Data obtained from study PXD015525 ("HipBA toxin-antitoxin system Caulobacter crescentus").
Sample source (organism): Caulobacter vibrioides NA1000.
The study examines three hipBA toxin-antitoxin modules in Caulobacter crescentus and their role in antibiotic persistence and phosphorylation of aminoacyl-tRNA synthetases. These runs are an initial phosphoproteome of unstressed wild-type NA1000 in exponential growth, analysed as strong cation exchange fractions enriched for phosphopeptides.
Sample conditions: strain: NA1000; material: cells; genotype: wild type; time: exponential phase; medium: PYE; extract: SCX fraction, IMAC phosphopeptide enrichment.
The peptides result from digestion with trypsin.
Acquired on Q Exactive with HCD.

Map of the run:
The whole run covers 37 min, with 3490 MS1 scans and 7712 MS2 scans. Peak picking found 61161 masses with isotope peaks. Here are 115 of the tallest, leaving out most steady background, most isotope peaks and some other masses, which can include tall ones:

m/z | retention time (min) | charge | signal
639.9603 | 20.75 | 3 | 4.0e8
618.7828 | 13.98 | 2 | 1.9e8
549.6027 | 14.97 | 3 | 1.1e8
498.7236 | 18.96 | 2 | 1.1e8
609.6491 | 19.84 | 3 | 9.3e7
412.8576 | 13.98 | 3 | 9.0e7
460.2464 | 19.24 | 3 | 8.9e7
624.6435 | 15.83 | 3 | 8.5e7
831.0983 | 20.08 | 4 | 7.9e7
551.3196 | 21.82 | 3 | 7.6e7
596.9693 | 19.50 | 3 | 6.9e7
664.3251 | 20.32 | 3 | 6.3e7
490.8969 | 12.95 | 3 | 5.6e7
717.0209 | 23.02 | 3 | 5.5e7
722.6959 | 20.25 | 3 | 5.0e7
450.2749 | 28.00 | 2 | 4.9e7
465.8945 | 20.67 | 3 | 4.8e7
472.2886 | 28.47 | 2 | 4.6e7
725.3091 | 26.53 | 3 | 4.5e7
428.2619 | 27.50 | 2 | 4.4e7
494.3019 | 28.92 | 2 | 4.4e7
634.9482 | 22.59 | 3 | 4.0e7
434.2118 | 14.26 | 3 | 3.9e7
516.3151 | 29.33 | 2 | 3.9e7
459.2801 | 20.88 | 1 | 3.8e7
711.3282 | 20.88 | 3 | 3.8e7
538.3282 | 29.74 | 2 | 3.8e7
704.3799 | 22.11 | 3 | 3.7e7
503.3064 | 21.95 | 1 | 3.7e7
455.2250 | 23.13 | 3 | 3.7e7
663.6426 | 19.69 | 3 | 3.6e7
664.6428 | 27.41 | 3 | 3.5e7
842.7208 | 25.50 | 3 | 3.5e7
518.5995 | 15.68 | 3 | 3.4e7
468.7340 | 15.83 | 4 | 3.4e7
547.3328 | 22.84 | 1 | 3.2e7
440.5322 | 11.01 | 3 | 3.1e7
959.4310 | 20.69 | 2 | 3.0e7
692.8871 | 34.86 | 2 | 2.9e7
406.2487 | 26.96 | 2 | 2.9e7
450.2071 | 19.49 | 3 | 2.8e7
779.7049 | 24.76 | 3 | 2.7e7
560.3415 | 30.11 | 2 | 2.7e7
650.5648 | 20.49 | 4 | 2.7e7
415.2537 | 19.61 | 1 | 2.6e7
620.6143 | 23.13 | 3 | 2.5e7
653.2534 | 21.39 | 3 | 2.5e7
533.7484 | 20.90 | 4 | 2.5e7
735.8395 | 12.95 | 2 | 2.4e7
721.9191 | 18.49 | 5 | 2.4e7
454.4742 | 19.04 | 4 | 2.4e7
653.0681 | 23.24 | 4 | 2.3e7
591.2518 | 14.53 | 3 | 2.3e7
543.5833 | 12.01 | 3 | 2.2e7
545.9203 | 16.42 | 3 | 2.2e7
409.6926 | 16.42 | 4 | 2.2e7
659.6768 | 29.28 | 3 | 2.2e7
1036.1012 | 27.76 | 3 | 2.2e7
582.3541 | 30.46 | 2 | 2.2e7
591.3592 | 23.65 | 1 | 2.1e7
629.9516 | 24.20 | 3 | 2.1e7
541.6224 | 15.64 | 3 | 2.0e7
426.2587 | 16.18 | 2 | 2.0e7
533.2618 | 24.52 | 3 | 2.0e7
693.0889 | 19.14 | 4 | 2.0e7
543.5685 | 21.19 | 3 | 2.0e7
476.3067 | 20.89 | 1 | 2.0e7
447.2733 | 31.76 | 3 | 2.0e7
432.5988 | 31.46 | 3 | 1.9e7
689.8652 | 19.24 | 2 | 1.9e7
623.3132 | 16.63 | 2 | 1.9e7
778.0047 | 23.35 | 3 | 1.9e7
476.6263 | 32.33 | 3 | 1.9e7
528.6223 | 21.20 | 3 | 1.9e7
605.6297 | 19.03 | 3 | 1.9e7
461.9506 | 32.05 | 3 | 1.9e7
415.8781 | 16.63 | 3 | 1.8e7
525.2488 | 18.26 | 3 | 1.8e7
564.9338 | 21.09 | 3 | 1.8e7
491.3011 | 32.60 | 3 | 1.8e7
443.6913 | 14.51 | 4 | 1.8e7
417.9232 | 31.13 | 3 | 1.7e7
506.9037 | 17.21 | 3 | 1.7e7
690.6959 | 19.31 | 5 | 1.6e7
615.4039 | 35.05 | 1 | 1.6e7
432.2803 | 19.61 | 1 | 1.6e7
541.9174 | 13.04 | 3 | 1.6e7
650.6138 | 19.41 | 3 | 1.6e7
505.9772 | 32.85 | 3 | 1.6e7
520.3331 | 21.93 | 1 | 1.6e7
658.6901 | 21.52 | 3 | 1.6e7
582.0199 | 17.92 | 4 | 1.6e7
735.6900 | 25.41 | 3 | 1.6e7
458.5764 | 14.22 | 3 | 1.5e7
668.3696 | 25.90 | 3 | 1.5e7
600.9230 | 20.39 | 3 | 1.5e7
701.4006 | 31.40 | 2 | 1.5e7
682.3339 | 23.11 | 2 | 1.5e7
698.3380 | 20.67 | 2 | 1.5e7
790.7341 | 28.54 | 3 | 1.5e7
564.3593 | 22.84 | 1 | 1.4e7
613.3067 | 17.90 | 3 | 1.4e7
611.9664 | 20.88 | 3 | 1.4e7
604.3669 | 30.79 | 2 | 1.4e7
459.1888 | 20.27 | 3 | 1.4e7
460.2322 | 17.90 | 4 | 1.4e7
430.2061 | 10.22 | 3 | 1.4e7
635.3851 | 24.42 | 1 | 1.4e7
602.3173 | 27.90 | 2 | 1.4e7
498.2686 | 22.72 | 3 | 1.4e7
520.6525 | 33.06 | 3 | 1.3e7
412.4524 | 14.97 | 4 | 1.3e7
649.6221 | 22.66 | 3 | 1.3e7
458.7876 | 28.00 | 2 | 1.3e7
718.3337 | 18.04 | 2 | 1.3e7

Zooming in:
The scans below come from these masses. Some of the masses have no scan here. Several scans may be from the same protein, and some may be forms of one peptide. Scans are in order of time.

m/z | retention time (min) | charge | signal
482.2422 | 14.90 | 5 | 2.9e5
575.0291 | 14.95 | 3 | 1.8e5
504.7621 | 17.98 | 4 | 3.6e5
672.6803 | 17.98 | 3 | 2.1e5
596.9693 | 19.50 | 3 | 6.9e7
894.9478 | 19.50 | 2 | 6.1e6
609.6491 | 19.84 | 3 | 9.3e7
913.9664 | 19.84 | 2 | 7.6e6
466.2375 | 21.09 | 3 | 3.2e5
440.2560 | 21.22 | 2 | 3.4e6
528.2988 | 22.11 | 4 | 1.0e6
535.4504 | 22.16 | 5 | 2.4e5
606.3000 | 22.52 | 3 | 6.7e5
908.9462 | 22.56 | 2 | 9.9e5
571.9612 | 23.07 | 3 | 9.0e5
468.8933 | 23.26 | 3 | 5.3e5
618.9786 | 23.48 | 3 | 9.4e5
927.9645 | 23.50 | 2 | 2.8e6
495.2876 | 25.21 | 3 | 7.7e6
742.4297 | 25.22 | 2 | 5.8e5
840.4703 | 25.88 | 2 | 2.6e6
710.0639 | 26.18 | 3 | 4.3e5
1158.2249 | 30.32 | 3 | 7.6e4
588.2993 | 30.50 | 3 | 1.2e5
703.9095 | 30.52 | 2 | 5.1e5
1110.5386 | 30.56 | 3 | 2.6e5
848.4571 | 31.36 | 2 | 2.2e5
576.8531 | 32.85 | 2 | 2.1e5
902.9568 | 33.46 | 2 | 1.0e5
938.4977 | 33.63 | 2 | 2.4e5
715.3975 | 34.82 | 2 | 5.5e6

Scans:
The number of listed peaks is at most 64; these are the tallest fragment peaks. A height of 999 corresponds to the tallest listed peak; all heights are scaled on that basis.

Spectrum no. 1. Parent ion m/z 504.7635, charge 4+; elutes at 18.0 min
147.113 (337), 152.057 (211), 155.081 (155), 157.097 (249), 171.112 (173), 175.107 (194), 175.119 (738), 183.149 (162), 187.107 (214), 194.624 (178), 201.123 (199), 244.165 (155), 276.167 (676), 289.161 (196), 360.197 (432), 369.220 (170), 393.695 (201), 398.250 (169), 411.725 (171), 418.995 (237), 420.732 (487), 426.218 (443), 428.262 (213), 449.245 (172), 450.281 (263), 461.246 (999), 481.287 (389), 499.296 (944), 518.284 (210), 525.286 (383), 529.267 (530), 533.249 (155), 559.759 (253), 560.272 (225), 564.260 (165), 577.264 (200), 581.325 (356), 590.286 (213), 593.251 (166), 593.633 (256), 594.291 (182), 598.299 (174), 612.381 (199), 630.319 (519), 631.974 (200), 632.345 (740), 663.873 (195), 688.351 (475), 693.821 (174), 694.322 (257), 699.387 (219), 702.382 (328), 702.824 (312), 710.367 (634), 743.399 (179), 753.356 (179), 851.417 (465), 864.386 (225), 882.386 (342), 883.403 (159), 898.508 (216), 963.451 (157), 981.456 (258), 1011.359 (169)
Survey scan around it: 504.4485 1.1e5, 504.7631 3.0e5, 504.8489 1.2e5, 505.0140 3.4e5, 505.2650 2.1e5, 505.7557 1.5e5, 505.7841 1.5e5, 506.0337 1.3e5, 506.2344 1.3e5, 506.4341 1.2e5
Fragment annotation: y1 175.119, y2 289.161, y3 360.197, b4 398.250, internal RGIT 428.262, y4 461.246, b5-H2O 481.287, b5 499.296, b10^2+ 518.284, y9^2+ 559.759, y5 590.286, b6 612.381, b12^2+ 632.345, y12-H2O^2+ 693.821, y12-NH3^2+ 694.322, y12^2+ 702.824, y6 753.356, y7-H2O 864.386, y7 882.386, b9 898.508, y8-H2O 963.451, y8 981.456
Plausible peptides: {"ARGITINTAHVEYETANR": "confident, 99%"}
Source protein: Elongation factor Tu (tufA, Q99QM0)

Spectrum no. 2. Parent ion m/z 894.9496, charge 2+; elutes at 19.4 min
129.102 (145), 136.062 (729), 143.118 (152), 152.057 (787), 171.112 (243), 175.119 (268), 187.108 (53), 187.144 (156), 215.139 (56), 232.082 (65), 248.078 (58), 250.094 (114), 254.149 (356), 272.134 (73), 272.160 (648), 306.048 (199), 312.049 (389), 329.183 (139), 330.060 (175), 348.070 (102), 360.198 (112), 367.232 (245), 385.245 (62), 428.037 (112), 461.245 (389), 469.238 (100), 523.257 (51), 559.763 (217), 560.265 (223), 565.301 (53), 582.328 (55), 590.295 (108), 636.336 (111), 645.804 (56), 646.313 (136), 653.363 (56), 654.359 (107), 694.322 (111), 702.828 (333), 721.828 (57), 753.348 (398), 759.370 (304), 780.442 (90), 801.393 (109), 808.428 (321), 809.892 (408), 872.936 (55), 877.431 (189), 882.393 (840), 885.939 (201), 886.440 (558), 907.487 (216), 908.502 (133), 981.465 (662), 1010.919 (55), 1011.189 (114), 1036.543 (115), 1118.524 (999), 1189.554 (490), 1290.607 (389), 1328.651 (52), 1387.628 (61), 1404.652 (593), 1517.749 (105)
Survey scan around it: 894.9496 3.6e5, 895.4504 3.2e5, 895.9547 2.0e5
Compared with scan 1, this peptide measures about 227.14 Da lighter. Shared peaks include scan 1's y3, y4, y5, y6, y7, y8, y9^2+ and y12^2+. Moved by the same mass: that scan's b4 to 171.112 (b2 here), b5 to 272.160 (b3 here), b6 to 385.245 (b4 here).
Fragment annotation: a2 143.118, b2 171.112, y1 175.119, internal IT-CO 187.144, internal IT 215.139, b3-H2O 254.149, y2-NH3 272.134, b3 272.160, internal TIN 329.183, y3 360.198, b4-H2O 367.232, b4 385.245, y4 461.245, y9^2+ 559.763, y9^2+ isotope 560.265, b6-H2O 582.328, y5 590.295, y11^2+ 645.804, b7-H2O 653.363, y12-NH3^2+ 694.322, y12^2+ 702.828, y6 753.348, y13^2+ 759.370, y14-NH3^2+ 801.393, b8 808.428, y14^2+ 809.892, y7 882.393, prec-H2O^2+ 885.939, prec-NH3^2+ 886.440, b9 907.487, y8 981.465, b10 1036.543, y9 1118.524, y10 1189.554, y11 1290.607, b12 1328.651, y12-NH3 1387.628, y12 1404.652, y13 1517.749
Plausible peptides: {"GITINTAHVEYETANR": "confident, 99%"}
Source protein: Elongation factor Tu (tufA, Q99QM0)

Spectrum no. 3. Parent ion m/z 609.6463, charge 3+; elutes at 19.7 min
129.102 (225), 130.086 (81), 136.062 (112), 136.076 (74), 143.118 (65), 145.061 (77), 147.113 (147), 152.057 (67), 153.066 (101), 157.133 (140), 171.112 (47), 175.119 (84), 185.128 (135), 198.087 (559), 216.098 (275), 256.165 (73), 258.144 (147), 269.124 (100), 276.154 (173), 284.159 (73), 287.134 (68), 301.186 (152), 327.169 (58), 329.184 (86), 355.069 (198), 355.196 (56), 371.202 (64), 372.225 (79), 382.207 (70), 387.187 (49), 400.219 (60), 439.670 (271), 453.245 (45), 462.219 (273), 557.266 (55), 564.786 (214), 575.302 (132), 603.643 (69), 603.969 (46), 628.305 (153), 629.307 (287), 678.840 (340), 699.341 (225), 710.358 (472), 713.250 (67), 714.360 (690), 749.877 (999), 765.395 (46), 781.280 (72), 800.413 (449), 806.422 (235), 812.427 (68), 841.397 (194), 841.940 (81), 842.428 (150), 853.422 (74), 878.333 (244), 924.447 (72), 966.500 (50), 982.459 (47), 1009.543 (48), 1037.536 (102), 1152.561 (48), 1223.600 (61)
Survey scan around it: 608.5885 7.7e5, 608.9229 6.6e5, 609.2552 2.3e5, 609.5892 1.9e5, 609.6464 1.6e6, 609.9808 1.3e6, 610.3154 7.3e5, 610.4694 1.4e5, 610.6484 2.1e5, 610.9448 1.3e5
Fragment annotation: y1-H2O 129.102, y1-NH3 130.086, internal AV-CO 143.118, b2 145.061, y1 147.113, internal AL-CO 157.133, internal AV 171.112, internal AL 185.128, b3-H2O 198.087, b3 216.098, internal ALA 256.165, y2-H2O 258.144, y2 276.154, a4 301.186, b4 329.184, a5 372.225, b5-H2O 382.207, y3-H2O 387.187, b5 400.219, b6-H2O 453.245, y4 462.219, y10^2+ 564.786, y5 575.302, prec-H2O^3+ 603.643, prec-NH3^3+ 603.969, y11^2+ 629.307, y12^2+ 678.840, y13^2+ 714.360, y14^2+ 749.877, y7 800.413, y15^2+ 806.422, y16^2+ 841.940
Plausible peptides: {"GSALAAVEGRDPQIGEEK": "confident, 99%"}
Source protein: Elongation factor Tu (tufA, Q99QM0)

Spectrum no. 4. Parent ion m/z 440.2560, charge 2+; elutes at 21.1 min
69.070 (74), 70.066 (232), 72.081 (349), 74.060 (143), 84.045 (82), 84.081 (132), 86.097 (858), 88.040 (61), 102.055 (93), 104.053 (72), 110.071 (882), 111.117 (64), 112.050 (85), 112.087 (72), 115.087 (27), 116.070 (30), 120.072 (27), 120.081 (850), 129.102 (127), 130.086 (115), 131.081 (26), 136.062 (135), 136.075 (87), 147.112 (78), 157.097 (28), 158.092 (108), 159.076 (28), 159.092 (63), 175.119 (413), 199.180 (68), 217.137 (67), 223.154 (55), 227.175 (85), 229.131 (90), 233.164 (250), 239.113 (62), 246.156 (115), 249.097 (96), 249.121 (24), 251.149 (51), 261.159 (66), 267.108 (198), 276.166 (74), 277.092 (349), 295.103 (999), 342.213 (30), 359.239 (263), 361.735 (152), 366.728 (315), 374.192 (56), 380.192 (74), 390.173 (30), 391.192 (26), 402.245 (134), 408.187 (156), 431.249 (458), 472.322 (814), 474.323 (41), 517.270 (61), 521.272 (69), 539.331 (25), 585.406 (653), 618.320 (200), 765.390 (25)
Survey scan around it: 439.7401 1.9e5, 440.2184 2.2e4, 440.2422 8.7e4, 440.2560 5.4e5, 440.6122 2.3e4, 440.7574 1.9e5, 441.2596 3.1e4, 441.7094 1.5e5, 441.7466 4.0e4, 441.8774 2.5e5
Fragment annotation: Imm-E-H2O 84.045, Imm-L/I 86.097, Imm-E 102.055, Imm-H 110.071, Imm-R-NH3 112.087, y1-NH3 158.092, y1 175.119, internal IL-CO 199.180, internal HI-CO 223.154, internal IL 227.175, y2-NH3 229.131, y2 246.156, internal HI 251.149, a2 267.108, b2-H2O 277.092, b2 295.103, y3-NH3 342.213, y3 359.239, y6^2+ 361.735, a3 380.192, b3-H2O 390.173, b3 408.187, prec-H2O^2+ 431.249, y4 472.322, b4 521.272, y5 585.406
Plausible peptides: {"[Formyl]-EHILLAR": "fairly confident, 85%", "anything else": "doubtful, 15%"}
Source protein: Elongation factor Tu (tufA, Q99QM0)

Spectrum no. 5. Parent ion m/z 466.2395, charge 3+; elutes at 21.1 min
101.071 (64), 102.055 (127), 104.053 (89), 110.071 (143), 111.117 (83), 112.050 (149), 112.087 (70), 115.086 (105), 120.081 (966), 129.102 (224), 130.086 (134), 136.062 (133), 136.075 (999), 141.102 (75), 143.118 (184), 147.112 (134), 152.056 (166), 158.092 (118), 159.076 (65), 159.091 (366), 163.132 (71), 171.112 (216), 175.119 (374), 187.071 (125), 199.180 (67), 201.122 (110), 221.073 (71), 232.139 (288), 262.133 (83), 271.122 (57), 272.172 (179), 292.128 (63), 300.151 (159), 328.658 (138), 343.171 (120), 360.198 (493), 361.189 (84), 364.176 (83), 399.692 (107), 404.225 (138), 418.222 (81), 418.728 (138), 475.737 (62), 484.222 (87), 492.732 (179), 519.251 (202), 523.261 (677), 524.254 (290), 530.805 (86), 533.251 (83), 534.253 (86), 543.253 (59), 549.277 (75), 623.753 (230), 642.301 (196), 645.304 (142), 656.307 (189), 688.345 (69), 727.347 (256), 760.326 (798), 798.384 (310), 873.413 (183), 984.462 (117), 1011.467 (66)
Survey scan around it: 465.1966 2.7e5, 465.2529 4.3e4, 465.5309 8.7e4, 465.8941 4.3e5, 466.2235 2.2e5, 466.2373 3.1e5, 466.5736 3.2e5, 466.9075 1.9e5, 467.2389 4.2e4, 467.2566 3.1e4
Fragment annotation: Imm-E 102.055, Imm-H 110.071, Imm-R-NH3 112.087, a2 143.118, y1-NH3 158.092, Imm-W 159.091, b2 171.112, y1 175.119, y2 232.139, b3 300.151, y6^2+ 328.658, y7^2+ 364.176, y8^2+ 399.692, y4 404.225, y9-NH3^2+ 484.222, y9^2+ 492.732, y5 519.251, y10^2+ 549.277, y6 656.307, y7 727.347, y8 798.384, y9 984.462
Plausible peptides: {"IGELWAAHDATGR": "confident, 99%"}
Source protein: Chromosomal replication initiator protein DnaA (dnaA, B8GWW5)
Looks chimeric with: MRELDDLYQGR/3 at m/z 465.89, with y3 360.198, y4 523.261, b5 645.304, b6 760.326, b7 873.413

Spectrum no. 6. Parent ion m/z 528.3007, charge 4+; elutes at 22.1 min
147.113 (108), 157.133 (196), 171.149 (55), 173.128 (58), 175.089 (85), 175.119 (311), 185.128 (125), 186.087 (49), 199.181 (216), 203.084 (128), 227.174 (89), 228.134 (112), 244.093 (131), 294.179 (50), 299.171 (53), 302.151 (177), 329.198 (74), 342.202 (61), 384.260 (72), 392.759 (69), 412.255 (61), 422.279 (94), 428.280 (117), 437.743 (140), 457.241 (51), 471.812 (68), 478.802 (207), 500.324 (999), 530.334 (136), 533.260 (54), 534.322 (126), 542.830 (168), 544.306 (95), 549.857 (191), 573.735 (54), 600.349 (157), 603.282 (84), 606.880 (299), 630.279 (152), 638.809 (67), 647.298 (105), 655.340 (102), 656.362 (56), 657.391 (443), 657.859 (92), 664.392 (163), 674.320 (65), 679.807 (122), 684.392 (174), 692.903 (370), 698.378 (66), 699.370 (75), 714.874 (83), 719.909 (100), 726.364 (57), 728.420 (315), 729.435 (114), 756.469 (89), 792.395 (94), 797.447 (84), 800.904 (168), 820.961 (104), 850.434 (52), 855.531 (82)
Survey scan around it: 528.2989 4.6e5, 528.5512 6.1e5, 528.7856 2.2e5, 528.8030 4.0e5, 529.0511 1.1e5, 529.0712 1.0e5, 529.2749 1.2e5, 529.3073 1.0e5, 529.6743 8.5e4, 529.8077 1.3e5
Fragment annotation: y1 175.119, internal QG 186.087, a2 199.181, b2 227.174, internal DQ 244.093, b3 342.202, y7^2+ 422.279, y8^2+ 471.812, y9^2+ 500.324, y10^2+ 549.857, y11^2+ 606.880, b6 655.340, y12^2+ 664.392, y13-NH3^2+ 684.392, y13^2+ 692.903, y14-NH3^2+ 719.909, y14^2+ 728.420, y16^2+ 820.961
Plausible peptides: {"LLDQGQAGDNVGVLLRGTKR": "confident, 99%"}
Source protein: Elongation factor Tu (tufA, Q99QM0)

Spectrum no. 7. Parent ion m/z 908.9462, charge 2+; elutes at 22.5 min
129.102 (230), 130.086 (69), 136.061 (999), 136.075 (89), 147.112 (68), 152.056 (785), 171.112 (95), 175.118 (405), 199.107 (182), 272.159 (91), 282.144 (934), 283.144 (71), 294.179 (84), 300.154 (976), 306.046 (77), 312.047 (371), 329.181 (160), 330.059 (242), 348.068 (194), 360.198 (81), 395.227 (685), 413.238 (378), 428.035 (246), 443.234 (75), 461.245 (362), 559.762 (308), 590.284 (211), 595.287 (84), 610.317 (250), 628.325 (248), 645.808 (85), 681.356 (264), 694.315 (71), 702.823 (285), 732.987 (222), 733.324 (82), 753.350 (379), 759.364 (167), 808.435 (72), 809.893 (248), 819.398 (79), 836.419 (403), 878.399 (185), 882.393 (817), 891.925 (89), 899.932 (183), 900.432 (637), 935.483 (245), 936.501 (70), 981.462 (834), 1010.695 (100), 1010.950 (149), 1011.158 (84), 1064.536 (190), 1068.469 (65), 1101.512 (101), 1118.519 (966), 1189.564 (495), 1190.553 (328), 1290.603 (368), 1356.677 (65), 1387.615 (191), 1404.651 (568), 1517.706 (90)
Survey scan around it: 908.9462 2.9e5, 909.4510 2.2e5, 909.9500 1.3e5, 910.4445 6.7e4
Compared with scan 2, the neutral mass is about 27.99 Da heavier. Recurring here: scan 2's y9^2+, y10, y11, y11^2+, y12, y12^2+, y13^2+ and y14^2+. Moved by the same mass: that scan's b2 to 199.107, b3 to 300.154, b4 to 413.238, b8 to 836.419, b9 to 935.483.
Fragment annotation: Imm-Y 136.075, a2 171.112, y1 175.118, b2 199.107, a3 272.159, b3-H2O 282.144, b3 300.154, internal TIN 329.181, y3 360.198, b4-H2O 395.227, b4 413.238, y4-H2O 443.234, y4 461.245, y9^2+ 559.762, y5 590.284, y10^2+ 595.287, b6-H2O 610.317, b6 628.325, y11^2+ 645.808, b7-H2O 681.356, y12-NH3^2+ 694.315, y12^2+ 702.823, y6 753.350, y13^2+ 759.364, y14^2+ 809.893, b8-NH3 819.398, b8 836.419, y7 882.393, prec-H2O^2+ 899.932, prec-NH3^2+ 900.432, b9 935.483, y8 981.462, b10 1064.536, y9 1118.519, y10 1189.564, y11 1290.603, y12-NH3 1387.615, y12 1404.651
Plausible peptides: {"[Formyl]-GITINTAHVEYETANR": "fairly confident, 85%", "anything else": "doubtful, 15%"}
Source protein: Elongation factor Tu (tufA, Q99QM0)

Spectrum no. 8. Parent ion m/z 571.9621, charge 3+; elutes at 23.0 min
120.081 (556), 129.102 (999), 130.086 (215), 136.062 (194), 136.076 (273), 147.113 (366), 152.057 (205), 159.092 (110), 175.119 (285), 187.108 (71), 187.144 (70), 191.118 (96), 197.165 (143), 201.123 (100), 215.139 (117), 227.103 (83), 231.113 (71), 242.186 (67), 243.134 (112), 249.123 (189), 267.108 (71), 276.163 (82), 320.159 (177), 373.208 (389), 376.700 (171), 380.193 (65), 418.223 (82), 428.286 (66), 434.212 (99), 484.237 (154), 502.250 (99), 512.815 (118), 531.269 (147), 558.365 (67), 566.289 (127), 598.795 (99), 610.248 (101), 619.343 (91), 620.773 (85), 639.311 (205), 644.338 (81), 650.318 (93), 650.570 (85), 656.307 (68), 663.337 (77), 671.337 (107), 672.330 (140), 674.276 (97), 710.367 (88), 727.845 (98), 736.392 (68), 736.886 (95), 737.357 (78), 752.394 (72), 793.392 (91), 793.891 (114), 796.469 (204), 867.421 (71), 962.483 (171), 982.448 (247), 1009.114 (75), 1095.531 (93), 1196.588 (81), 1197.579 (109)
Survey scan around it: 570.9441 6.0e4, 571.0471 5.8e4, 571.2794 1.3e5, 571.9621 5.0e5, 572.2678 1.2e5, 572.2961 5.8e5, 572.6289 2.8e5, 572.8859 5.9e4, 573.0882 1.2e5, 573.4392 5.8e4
Fragment annotation: Imm-F 120.081, y1-H2O 129.102, y1-NH3 130.086, y1 147.113, y3^2+ 187.108, internal TL-CO 187.144, internal TL 215.139, internal EP 227.103, internal FT-H2O 231.113, b2 242.186, internal IE 243.134, internal FT 249.123, internal HE 267.108, y5^2+ 320.159, y3 373.208, y6^2+ 376.700, internal LHE 380.193, y7^2+ 434.212, y4-H2O 484.237, y4 502.250, prec-NH3^3+ 566.289, y10^2+ 598.795, b5 619.343, y5 639.311, b11^2+ 671.337, y11^2+ 672.330, y12-H2O^2+ 727.845, y6 752.394, y13^2+ 793.392, y13^2+ isotope 793.891, y7 867.421, b8 962.483, y8 982.448, y9 1095.531, y10 1196.588
Plausible peptides: {"KIEFTLDDLHEPEK": "confident, 99%"}
Source protein: site-specific DNA-methyltransferase (adenine-specific) (CCNA_00869, A0A0H3C6H9)

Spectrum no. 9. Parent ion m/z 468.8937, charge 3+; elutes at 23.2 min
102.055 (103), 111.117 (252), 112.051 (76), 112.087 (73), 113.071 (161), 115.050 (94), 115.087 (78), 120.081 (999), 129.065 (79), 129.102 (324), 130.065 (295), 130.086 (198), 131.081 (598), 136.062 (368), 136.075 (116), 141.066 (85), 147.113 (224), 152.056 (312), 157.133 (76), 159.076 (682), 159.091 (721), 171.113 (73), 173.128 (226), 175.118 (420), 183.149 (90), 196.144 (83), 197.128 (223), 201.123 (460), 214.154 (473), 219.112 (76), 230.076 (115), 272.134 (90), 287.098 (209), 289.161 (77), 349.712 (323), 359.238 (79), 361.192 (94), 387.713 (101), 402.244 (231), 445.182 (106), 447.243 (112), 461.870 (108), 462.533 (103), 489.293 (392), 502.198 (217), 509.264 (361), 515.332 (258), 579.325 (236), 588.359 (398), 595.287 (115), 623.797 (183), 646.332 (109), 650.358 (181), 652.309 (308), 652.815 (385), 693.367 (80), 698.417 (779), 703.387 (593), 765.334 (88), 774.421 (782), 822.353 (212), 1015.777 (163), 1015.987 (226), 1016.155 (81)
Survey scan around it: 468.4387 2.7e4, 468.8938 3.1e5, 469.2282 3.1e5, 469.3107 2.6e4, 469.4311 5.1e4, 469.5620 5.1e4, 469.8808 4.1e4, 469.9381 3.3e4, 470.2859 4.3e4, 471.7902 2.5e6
Fragment annotation: Imm-R-NH3 112.087, y1-H2O 129.102, y1-NH3 130.086, a2 131.081, b2-H2O 141.066, y1 147.113, b2 159.076, Imm-W 159.091, internal GGD 230.076, internal GGGD 287.098, y6^2+ 387.713, y3 489.293, y8^2+ 509.264, y4 588.359, y10^2+ 595.287, y11^2+ 623.797, y12^2+ 652.309, y12^2+ isotope 652.815, y5 703.387, y6 774.421
Plausible peptides: {"TGGGDGWADVWRK": "confident, 99%"}
Source protein: site-specific DNA-methyltransferase (adenine-specific) (CCNA_00869, A0A0H3C6H9)

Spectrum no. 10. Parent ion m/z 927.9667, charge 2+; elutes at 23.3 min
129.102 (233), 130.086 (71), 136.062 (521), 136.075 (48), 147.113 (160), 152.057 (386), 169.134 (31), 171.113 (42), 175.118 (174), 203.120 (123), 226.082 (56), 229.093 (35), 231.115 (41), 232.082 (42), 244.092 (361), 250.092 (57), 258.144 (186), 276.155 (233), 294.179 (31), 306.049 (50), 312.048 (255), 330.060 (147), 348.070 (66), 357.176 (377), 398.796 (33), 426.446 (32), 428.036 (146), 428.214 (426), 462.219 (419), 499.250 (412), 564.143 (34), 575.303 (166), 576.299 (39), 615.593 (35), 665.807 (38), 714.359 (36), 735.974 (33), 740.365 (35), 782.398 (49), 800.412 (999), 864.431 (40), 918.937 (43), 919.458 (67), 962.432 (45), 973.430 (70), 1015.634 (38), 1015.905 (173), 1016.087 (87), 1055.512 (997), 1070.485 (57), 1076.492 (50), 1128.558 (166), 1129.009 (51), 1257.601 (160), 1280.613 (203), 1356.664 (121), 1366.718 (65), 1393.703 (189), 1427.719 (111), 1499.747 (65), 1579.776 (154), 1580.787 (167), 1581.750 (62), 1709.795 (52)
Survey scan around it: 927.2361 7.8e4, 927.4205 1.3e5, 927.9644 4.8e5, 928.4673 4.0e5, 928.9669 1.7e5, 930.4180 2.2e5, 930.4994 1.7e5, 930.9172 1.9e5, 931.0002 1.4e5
Relative to scan 3, this peptide measures about 28.00 Da heavier. Shared peaks include that scan's y1, y2, y4, y5, y7 and y13^2+. Moved by the same mass: scan 3's b3 to 244.092, b4 to 357.176, b5 to 428.214.
Fragment annotation: y1-H2O 129.102, y1-NH3 130.086, y1 147.113, internal AV 171.113, b3-H2O 226.082, b3 244.092, y2-H2O 258.144, y2 276.155, b4 357.176, b5 428.214, y4 462.219, b6 499.250, y5 575.303, y13^2+ 714.359, y7-H2O 782.398, y7 800.412, b11 1055.512, y10 1128.558, y11 1257.601, b13 1280.613, y12 1356.664, b14 1393.703, y13 1427.719, b16 1579.776, b16 isotope 1580.787
Plausible peptides: {"[Formyl]-GSALAAVEGRDPQIGEEK": "fairly confident, 90%"}
Source protein: Elongation factor Tu (tufA, Q99QM0)

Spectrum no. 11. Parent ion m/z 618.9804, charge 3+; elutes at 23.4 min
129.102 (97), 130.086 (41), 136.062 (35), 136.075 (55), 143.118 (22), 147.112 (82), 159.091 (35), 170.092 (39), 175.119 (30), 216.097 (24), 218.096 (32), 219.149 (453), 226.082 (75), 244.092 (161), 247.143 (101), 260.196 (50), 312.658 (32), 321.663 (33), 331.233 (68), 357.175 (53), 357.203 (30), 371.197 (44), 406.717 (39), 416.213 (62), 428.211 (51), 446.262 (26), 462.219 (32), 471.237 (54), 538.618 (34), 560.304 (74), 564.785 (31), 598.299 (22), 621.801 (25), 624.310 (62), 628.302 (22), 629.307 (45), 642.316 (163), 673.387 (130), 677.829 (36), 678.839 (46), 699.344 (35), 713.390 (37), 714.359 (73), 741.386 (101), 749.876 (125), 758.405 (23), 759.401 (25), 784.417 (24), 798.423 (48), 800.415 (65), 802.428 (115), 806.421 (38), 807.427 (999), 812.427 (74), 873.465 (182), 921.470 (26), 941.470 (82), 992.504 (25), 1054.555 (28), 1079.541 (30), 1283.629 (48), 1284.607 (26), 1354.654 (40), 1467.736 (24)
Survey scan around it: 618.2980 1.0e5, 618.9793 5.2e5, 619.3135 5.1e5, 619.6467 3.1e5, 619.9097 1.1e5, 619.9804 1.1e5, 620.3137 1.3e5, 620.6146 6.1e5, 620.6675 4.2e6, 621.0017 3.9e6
Same neutral mass as scan 10, in a different charge state and at about the same time. The peaks in common include scan 10's b3, b4, b5, y1, y4, y7 and y13^2+.
Fragment annotation: y1-H2O 129.102, y1-NH3 130.086, y1 147.112, a3 216.097, b3-H2O 226.082, b3 244.092, b4 357.175, b5 428.211, y4 462.219, y10^2+ 564.785, y11^2+ 629.307, y12^2+ 678.839, y13^2+ 714.359, y14^2+ 749.876, y7 800.415, y15^2+ 806.421
Plausible peptides: {"[Formyl]-GSALAAVEGRDPQIGEEK": "leaning, 80%", "anything else": "doubtful, 20%"}
Source protein: Elongation factor Tu (tufA, Q99QM0), if the peptide is right

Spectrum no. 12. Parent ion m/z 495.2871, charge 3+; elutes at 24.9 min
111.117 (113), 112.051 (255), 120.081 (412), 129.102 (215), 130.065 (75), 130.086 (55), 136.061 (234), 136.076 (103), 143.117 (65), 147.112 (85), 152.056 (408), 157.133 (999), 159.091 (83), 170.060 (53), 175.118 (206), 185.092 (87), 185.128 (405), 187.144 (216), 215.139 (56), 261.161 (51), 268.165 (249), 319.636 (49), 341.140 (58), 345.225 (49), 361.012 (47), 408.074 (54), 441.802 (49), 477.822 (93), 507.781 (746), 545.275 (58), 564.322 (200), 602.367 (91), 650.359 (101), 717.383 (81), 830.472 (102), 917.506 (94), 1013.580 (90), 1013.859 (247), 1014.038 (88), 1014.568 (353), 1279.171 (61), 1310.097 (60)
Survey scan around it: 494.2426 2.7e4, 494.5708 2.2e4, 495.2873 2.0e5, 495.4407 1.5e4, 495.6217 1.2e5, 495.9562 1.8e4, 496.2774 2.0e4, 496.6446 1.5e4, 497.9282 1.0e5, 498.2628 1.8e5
Fragment annotation: y1-H2O 129.102, y1-NH3 130.086, y1 147.112, a2 157.133, internal PS 185.092, b2 185.128, internal TL-CO 187.144, internal TL 215.139, y9^2+ 507.781, y10^2+ 564.322, y5 602.367, y12^2+ 650.359, y6 717.383, y7 830.472, y8 917.506, y9 1014.568
Plausible peptides: {"ALATLPSLDELRGK": "confident, 99%"}
Source protein: Large ribosomal subunit protein uL10 (rplJ, B8GZW1)

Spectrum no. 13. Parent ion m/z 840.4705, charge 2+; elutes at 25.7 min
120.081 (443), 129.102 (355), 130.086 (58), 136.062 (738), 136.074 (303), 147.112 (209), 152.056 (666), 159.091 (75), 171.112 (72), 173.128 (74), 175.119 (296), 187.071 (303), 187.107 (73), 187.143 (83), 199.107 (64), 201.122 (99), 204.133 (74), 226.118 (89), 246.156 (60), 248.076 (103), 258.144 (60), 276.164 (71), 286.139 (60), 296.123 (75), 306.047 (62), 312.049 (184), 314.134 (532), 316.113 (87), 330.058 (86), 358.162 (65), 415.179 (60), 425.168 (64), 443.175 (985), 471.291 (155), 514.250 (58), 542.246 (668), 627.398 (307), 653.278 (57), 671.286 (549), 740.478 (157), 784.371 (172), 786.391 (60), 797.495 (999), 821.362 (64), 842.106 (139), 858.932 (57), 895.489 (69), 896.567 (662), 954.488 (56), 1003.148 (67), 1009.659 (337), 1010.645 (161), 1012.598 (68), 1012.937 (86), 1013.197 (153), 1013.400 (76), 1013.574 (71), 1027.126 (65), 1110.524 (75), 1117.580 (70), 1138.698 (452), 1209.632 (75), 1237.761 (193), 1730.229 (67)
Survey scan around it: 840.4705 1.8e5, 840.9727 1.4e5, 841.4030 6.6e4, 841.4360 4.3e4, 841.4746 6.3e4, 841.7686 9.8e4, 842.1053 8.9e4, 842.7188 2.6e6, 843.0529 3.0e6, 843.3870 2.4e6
Fragment annotation: y1-H2O 129.102, y1-NH3 130.086, y1 147.112, internal GI 171.112, internal GE 187.071, y2-NH3 258.144, a3 286.139, b3-H2O 296.123, b3 314.134, internal GEE 316.113, internal EEV 358.162, a4 415.179, b4-H2O 425.168, b4 443.175, y4 471.291, a5 514.250, b5 542.246, y5 627.398, b6-H2O 653.278, b6 671.286, y6 740.478, b7 784.371, y7 797.495, y8 896.567, y9 1009.659, y10 1138.698, b11 1209.632, y11 1237.761
Plausible peptides: {"[Formyl]-VGEEVEIVGIRPVQK": "fairly confident, 90%"}
Source protein: Elongation factor Tu (tufA, Q99QM0)

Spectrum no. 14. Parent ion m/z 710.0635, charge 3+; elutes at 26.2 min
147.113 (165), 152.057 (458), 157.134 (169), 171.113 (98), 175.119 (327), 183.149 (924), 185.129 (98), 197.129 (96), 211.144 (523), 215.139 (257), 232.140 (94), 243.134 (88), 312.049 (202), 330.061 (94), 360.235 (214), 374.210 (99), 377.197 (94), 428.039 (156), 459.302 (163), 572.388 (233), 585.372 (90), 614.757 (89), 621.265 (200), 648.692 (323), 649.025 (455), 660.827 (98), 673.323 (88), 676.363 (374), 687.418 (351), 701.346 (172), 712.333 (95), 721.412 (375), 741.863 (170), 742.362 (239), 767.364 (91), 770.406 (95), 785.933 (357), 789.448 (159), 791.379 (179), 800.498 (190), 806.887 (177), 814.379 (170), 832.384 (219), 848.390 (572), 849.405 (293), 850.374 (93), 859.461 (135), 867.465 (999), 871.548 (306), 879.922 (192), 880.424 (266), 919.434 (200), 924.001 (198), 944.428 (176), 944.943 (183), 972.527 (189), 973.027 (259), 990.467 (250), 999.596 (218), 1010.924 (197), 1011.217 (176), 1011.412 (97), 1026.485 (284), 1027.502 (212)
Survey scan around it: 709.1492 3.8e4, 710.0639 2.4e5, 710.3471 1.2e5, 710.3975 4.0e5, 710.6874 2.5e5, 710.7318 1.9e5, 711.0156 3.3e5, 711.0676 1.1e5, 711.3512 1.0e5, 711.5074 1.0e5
Fragment annotation: y1 147.113, a2 157.134, b2 185.129, y3 360.235, internal PIY 374.210, y4 459.302, y5 572.388, y18^3+ 648.692, y18^3+ isotope 649.025, y6 687.418, y14^2+ 721.412, y15^2+ 785.933, y7 800.498, y16^2+ 867.465, y8 871.548, y17^2+ 924.001, y18^2+ 972.527, y18^2+ isotope 973.027, y9 999.596
Plausible peptides: {"IAPIYEGTNGIQAIDLVGRK": "confident, 99%"}
Source protein: 3-methylmercaptopropionyl-CoA dehydrogenase (CCNA_03504, A0A0H3CCF5)

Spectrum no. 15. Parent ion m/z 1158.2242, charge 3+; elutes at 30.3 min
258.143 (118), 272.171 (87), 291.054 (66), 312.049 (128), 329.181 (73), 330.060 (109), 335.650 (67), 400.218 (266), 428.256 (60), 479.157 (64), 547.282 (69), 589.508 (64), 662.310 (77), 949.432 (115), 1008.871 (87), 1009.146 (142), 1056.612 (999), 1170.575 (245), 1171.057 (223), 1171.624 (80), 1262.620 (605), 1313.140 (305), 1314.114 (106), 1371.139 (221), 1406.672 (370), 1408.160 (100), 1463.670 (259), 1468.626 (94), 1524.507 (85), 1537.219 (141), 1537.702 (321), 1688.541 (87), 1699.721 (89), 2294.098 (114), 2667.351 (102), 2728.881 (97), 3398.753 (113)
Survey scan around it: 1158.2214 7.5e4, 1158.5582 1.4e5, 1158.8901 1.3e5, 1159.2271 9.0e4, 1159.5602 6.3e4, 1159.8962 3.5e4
Fragment annotation: b3 258.143, y2 272.171, b4 329.181, b5 400.218, y4 428.256, b6 547.282, b7 662.310, b10 949.432, y10 1056.612, y22^2+ 1170.575, y11 1171.624, y24^2+ 1262.620, y25^2+ 1313.140, y28^2+ 1463.670, y29^2+ 1537.219
Plausible peptides: {"SGLAAFDADTPSPGDEDRLDEAADPVAFTLGVPR": "fairly confident, 90%"}
Source protein: Beta-lactamase family protein (CCNA_00912, A0A0H3C844)

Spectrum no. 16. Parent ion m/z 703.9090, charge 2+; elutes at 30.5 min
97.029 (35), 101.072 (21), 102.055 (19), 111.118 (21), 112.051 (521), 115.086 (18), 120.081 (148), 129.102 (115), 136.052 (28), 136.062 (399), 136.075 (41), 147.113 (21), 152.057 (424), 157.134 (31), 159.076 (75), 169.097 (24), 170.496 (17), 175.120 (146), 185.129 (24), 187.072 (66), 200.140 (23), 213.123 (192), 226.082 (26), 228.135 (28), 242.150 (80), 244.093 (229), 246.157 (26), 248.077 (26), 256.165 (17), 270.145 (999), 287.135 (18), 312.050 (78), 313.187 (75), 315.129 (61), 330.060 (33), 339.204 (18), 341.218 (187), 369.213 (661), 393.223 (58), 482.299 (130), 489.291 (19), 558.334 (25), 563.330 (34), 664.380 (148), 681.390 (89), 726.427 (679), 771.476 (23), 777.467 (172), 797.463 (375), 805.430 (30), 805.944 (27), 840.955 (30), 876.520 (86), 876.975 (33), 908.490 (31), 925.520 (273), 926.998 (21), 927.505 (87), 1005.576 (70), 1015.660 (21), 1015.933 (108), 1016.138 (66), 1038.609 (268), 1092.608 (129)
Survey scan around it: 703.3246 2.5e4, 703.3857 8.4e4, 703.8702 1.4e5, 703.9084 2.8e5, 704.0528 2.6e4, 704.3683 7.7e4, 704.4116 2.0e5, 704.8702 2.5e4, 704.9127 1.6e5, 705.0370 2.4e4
Fragment annotation: Imm-Q 101.072, internal AP 169.097, y1 175.120, a2 185.129, b2 213.123, internal AGV 228.135, a3 242.150, y2 246.157, b3 270.145, internal LQA 313.187, a4 341.218, b4 369.213, b5 482.299, y5 558.334, b7 681.390, y7 726.427, y8 797.463, y9-NH3 908.490, y9 925.520, y10 1038.609
Plausible peptides: {"[Formyl]-IAGVLQAPAAQLAR": "fairly confident, 90%"}
Source protein: Large ribosomal subunit protein uL10 (rplJ, B8GZW1)

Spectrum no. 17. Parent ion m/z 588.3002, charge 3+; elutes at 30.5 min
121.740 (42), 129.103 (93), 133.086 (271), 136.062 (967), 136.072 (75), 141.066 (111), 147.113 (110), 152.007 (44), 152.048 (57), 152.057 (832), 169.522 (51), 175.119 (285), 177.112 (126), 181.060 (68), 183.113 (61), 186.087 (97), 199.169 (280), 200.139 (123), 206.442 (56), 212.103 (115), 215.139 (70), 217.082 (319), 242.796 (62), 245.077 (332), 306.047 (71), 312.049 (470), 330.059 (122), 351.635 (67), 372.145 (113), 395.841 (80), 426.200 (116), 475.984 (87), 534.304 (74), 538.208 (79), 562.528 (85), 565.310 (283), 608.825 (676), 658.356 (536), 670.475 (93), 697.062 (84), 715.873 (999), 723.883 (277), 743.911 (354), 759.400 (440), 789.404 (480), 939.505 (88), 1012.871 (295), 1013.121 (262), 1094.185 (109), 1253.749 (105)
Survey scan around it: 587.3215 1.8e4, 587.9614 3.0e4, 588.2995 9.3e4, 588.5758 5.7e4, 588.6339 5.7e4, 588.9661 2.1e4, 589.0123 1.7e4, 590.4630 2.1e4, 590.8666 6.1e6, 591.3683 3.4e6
Fragment annotation: y1 175.119, b3 186.087, y9^2+ 565.310, y10^2+ 608.825, y11^2+ 658.356, y12^2+ 715.873, y13^2+ 789.404
Plausible peptides: {"GGAFDVSGEIAREWLR": "fairly confident, 90%"}
Source protein: site-specific DNA-methyltransferase (adenine-specific) (CCNA_00869, A0A0H3C6H9)

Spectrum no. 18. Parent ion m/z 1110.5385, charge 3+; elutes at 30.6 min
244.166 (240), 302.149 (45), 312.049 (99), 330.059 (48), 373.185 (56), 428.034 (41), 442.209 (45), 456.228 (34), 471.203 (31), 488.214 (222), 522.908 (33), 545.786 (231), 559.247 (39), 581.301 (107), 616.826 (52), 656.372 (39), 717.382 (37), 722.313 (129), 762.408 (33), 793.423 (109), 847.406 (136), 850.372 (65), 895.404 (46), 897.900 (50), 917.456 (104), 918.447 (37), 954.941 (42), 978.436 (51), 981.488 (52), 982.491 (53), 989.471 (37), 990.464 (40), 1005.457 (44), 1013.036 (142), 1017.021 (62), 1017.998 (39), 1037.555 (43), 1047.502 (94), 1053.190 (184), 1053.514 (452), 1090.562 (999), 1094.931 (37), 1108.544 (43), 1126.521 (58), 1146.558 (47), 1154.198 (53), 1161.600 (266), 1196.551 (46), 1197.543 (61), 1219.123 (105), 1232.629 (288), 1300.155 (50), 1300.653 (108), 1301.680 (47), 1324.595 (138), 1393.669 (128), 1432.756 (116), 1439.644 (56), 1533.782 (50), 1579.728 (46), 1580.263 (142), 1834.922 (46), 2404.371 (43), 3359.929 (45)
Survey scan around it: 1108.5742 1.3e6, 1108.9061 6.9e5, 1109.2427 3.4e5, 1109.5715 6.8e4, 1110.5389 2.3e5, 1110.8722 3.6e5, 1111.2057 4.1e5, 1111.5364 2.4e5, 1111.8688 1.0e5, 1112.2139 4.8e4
Fragment annotation: y2 244.166, internal PGF 302.149, internal APGF 373.185, b5-H2O 456.228, internal PGFAD 488.214, y11^2+ 545.786, internal PGFADA 559.247, y12^2+ 581.301, y13^2+ 616.826, y7 656.372, y8 793.423, y19^2+ 917.456, y20^2+ 981.488, y21^2+ 1017.021, y11 1090.562, y12 1161.600, y13 1232.629, y25^2+ 1300.155, y25^2+ isotope 1300.653, y15 1432.756, y16 1533.782
Plausible peptides: {"TAPGFADAYQQFAQGGWTSLAAPAEHGGQGLPK": "fairly confident, 90%"}
Source protein: 3-methylmercaptopropionyl-CoA dehydrogenase (CCNA_03504, A0A0H3CCF5)

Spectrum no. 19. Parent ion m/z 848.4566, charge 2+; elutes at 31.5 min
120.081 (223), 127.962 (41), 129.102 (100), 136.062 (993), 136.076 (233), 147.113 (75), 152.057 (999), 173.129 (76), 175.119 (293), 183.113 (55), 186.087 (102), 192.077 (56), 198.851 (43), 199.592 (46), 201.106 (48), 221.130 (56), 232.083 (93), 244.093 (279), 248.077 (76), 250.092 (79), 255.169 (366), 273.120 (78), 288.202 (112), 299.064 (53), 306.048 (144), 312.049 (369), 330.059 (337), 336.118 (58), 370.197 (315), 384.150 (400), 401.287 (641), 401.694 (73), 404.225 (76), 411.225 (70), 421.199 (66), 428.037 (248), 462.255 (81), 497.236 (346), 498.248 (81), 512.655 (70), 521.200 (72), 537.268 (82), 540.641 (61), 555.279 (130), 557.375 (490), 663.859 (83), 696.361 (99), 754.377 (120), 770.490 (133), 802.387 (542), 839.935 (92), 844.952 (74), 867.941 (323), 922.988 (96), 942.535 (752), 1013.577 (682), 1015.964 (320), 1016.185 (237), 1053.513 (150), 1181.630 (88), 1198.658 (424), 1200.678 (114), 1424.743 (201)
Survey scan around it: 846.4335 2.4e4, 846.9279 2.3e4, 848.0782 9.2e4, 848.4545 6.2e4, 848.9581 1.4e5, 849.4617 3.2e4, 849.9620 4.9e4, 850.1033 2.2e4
Fragment annotation: y1 175.119, internal AGD 244.093, b2 255.169, y2 288.202, b3 370.197, y3 401.287, b4 498.248, b5-H2O 537.268, b5 555.279, y5 557.375, y13^2+ 663.859, b7 754.377, y7 770.490, prec-NH3^2+ 839.935, y9 942.535, y10 1013.577, y12-NH3 1181.630, y12 1198.658
Plausible peptides: {"[Formyl]-LLDQGQAGDNVGVLLR": "leaning, 80%", "anything else": "doubtful, 20%"}
Source protein: Elongation factor Tu (tufA, Q99QM0), if the peptide is right

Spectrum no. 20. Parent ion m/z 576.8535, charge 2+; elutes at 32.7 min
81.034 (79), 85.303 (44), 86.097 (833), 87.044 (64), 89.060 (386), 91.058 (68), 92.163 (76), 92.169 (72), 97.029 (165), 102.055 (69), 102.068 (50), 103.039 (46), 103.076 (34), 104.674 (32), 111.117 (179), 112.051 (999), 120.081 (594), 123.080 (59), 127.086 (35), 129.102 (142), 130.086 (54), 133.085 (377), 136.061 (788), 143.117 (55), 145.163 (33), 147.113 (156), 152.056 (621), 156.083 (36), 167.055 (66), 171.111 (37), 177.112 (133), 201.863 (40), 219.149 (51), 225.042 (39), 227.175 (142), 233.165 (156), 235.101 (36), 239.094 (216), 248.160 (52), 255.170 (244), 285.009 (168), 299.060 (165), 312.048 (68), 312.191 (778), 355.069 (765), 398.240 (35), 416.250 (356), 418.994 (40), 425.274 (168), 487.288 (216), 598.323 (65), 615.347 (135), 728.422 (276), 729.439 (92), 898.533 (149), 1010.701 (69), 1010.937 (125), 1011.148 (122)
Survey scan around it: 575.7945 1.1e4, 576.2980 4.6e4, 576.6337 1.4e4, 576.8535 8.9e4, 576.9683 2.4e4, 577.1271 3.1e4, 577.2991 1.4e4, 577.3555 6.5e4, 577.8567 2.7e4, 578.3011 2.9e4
Fragment annotation: Imm-L/I 86.097, y1-H2O 129.102, y1-NH3 130.086, y1 147.113, a2 227.175, y2 248.160, b2 255.170, b3 312.191, y4-H2O 398.240, y4 416.250, b4 425.274, y5 487.288, y6-NH3 598.323, y6 615.347, y7 728.422, y9 898.533
Plausible peptides: {"[Formyl]-LIGLIQAPATK": "fairly confident, 90%"}
Source protein: Large ribosomal subunit protein uL10 (rplJ, B8GZW1)

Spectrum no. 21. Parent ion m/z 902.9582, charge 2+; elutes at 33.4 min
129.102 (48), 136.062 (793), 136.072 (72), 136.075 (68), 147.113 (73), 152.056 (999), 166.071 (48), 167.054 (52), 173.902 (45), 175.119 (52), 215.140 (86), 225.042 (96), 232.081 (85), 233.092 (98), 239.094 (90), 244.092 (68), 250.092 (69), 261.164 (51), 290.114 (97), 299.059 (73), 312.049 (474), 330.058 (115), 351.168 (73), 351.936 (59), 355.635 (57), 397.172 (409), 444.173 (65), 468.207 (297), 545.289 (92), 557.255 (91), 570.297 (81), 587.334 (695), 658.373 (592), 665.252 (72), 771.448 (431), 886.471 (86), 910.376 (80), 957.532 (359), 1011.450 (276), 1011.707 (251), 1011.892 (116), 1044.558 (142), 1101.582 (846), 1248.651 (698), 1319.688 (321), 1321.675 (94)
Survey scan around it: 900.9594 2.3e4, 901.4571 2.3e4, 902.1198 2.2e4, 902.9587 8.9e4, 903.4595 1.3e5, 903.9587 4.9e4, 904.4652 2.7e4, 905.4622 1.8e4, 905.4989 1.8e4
Fragment annotation: y1 175.119, a2 215.140, internal GDA 244.092, b4-H2O 397.172, b5-H2O 468.207, b6 557.255, y5-NH3 570.297, y5 587.334, y6 658.373, y7 771.448, y8 957.532, y9 1044.558, y10 1101.582, y11 1248.651, y12 1319.688
Plausible peptides: {"ELGDAAFGSWIAPAMLR": "confident, 99%"}
Source protein: Chromosomal replication initiator protein DnaA (dnaA, B8GWW5)

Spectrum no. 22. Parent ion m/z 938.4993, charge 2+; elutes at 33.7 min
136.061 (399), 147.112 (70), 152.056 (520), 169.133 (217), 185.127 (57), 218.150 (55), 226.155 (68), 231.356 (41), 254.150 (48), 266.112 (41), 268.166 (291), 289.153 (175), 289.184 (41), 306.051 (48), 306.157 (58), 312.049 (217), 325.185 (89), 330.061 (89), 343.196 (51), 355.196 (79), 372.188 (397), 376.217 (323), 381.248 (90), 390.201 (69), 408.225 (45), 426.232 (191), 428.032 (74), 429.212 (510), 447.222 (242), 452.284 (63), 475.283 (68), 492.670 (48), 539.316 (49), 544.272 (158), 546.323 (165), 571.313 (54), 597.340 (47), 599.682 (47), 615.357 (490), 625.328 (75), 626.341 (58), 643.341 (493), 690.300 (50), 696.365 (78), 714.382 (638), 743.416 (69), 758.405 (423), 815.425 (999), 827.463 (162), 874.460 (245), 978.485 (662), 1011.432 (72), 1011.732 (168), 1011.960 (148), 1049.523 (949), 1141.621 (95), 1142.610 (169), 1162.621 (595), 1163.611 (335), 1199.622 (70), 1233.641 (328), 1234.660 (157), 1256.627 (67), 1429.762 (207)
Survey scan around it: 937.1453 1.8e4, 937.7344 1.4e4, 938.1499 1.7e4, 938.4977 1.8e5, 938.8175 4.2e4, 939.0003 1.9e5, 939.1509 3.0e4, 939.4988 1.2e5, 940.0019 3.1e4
Fragment annotation: y1 147.112, internal AI 185.127, y2 218.150, internal GPV 254.150, internal PVA 268.166, b2 289.153, y3 289.184, internal GPVA 325.185, internal TGPV 355.196, b3-H2O 372.188, y4 376.217, internal PVAI 381.248, b3 390.201, b4-H2O 429.212, b4 447.222, internal PVAIA 452.284, y5 475.283, b5 544.272, y6 546.323, b6-H2O 625.328, b6 643.341, b7-H2O 696.365, b7 714.382, y8 758.405, y9 815.425, b8 827.463, y10 978.485, y11 1049.523, y13 1233.641, y15 1429.762
Plausible peptides: {"[Formyl]-LFTGPVAIAYGPDAVSAAK": "fairly confident, 90%"}
Source protein: Large ribosomal subunit protein uL10 (rplJ, B8GZW1)

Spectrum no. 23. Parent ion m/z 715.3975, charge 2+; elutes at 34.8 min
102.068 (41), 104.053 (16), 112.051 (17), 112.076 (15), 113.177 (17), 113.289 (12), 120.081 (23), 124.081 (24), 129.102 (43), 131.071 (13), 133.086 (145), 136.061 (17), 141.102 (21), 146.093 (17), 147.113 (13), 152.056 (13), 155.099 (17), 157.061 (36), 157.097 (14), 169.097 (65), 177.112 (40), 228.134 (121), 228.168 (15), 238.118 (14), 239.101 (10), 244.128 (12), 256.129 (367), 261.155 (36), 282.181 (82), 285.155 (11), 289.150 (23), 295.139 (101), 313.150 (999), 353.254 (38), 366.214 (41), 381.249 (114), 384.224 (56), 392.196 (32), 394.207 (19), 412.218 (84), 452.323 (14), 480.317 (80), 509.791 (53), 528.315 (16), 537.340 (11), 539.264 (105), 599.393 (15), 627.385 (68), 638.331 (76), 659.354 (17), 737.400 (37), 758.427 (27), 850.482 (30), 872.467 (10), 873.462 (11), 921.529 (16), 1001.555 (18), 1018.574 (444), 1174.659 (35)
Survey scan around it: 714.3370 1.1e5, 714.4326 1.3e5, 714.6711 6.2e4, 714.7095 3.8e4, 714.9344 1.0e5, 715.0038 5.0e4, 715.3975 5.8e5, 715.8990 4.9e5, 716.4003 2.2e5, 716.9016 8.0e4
Fragment annotation: Imm-M 104.053, Imm-F 120.081, y1-H2O 129.102, internal PA-CO 141.102, y1 147.113, b1 157.061, internal VG 157.097, internal PA 169.097, a2 228.134, b2-H2O 238.118, b2-NH3 239.101, y2-NH3 244.128, b2 256.129, y2 261.155, internal PAL 282.181, a3 285.155, b3-H2O 295.139, b3 313.150, internal VPAL 381.249, a4 384.224, y3 392.196, b4-H2O 394.207, b4 412.218, internal PALVV 480.317, y9^2+ 509.791, y4 539.264, internal PALVVF 627.385, y5 638.331, y6 737.400, y7 850.482, y8 921.529, y9-NH3 1001.555, y9 1018.574, y11 1174.659
Plausible peptides: {"[Formyl]-QVGVPALVVFMNK": "fairly confident, 90%"}
Source protein: Elongation factor Tu (tufA, Q99QM0)

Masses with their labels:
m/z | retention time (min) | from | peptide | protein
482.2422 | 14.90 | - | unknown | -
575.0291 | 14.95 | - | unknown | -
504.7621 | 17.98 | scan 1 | ARGITINTAHVEYETANR | tufA
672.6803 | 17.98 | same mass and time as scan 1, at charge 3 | ARGITINTAHVEYETANR | tufA
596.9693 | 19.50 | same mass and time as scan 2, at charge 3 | GITINTAHVEYETANR | tufA
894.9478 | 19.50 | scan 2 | GITINTAHVEYETANR | tufA
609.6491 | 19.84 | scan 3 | GSALAAVEGRDPQIGEEK | tufA
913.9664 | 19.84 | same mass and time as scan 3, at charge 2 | GSALAAVEGRDPQIGEEK | tufA
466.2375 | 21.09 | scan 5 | IGELWAAHDATGR | dnaA
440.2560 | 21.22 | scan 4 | [Formyl]-EHILLAR | tufA
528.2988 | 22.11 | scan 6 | LLDQGQAGDNVGVLLRGTKR | tufA
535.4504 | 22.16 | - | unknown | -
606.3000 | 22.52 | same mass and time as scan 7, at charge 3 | [Formyl]-GITINTAHVEYETANR | tufA
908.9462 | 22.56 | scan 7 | [Formyl]-GITINTAHVEYETANR | tufA
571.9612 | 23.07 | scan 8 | KIEFTLDDLHEPEK | site-specific DNA-methyltransferase (adenine-specific) (A0A0H3C6H9)
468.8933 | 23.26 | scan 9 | TGGGDGWADVWRK | site-specific DNA-methyltransferase (adenine-specific) (A0A0H3C6H9)
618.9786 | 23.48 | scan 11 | [Formyl]-GSALAAVEGRDPQIGEEK (uncertain) | tufA, if the peptide is right
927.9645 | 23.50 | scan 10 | [Formyl]-GSALAAVEGRDPQIGEEK | tufA
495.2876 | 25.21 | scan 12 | ALATLPSLDELRGK | rplJ
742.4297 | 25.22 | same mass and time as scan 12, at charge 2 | ALATLPSLDELRGK | rplJ
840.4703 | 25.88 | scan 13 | [Formyl]-VGEEVEIVGIRPVQK | tufA
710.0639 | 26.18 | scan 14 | IAPIYEGTNGIQAIDLVGRK | 3-methylmercaptopropionyl-CoA dehydrogenase (A0A0H3CCF5)
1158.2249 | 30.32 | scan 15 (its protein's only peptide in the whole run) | SGLAAFDADTPSPGDEDRLDEAADPVAFTLGVPR | Beta-lactamase family protein (A0A0H3C844) (rests on one peptide)
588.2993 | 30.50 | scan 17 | GGAFDVSGEIAREWLR | site-specific DNA-methyltransferase (adenine-specific) (A0A0H3C6H9)
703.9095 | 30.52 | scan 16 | [Formyl]-IAGVLQAPAAQLAR | rplJ
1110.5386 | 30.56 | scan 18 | TAPGFADAYQQFAQGGWTSLAAPAEHGGQGLPK | 3-methylmercaptopropionyl-CoA dehydrogenase (A0A0H3CCF5)
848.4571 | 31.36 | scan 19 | [Formyl]-LLDQGQAGDNVGVLLR (uncertain) | tufA, if the peptide is right
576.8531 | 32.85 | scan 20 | [Formyl]-LIGLIQAPATK | rplJ
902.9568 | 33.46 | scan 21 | ELGDAAFGSWIAPAMLR | dnaA
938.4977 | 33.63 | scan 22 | [Formyl]-LFTGPVAIAYGPDAVSAAK | rplJ
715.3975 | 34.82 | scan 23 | [Formyl]-QVGVPALVVFMNK | tufA

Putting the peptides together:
- Scans 1, 2, 3, 4, 6, 7, 10, 13 and 23: 7 peptides of Elongation factor Tu (tufA, Q99QM0). These scans cover residues 58-75, 118-137, 173-190, 241-255 and 267-286 of its 396 residues. Scans 11 and 19 may belong here too.
- Scans 5 and 21: 2 peptides of Chromosomal replication initiator protein DnaA (dnaA, B8GWW5). These scans cover residues 37-53 and 81-93 of its 490 residues.
- Scans 8, 9 and 17: 3 peptides of site-specific DNA-methyltransferase (adenine-specific) (CCNA_00869, A0A0H3C6H9). These scans cover residues 56-68, 123-136 and 676-691 of its 985 residues.
- Scans 12, 16, 20 and 22: 4 peptides of Large ribosomal subunit protein uL10 (rplJ, B8GZW1). These scans cover residues 73-91 and 123-161 of its 172 residues.
- Scans 14 and 18: 2 peptides of 3-methylmercaptopropionyl-CoA dehydrogenase (CCNA_03504, A0A0H3CCF5). These scans cover residues 89-121 and 446-465 of its 603 residues.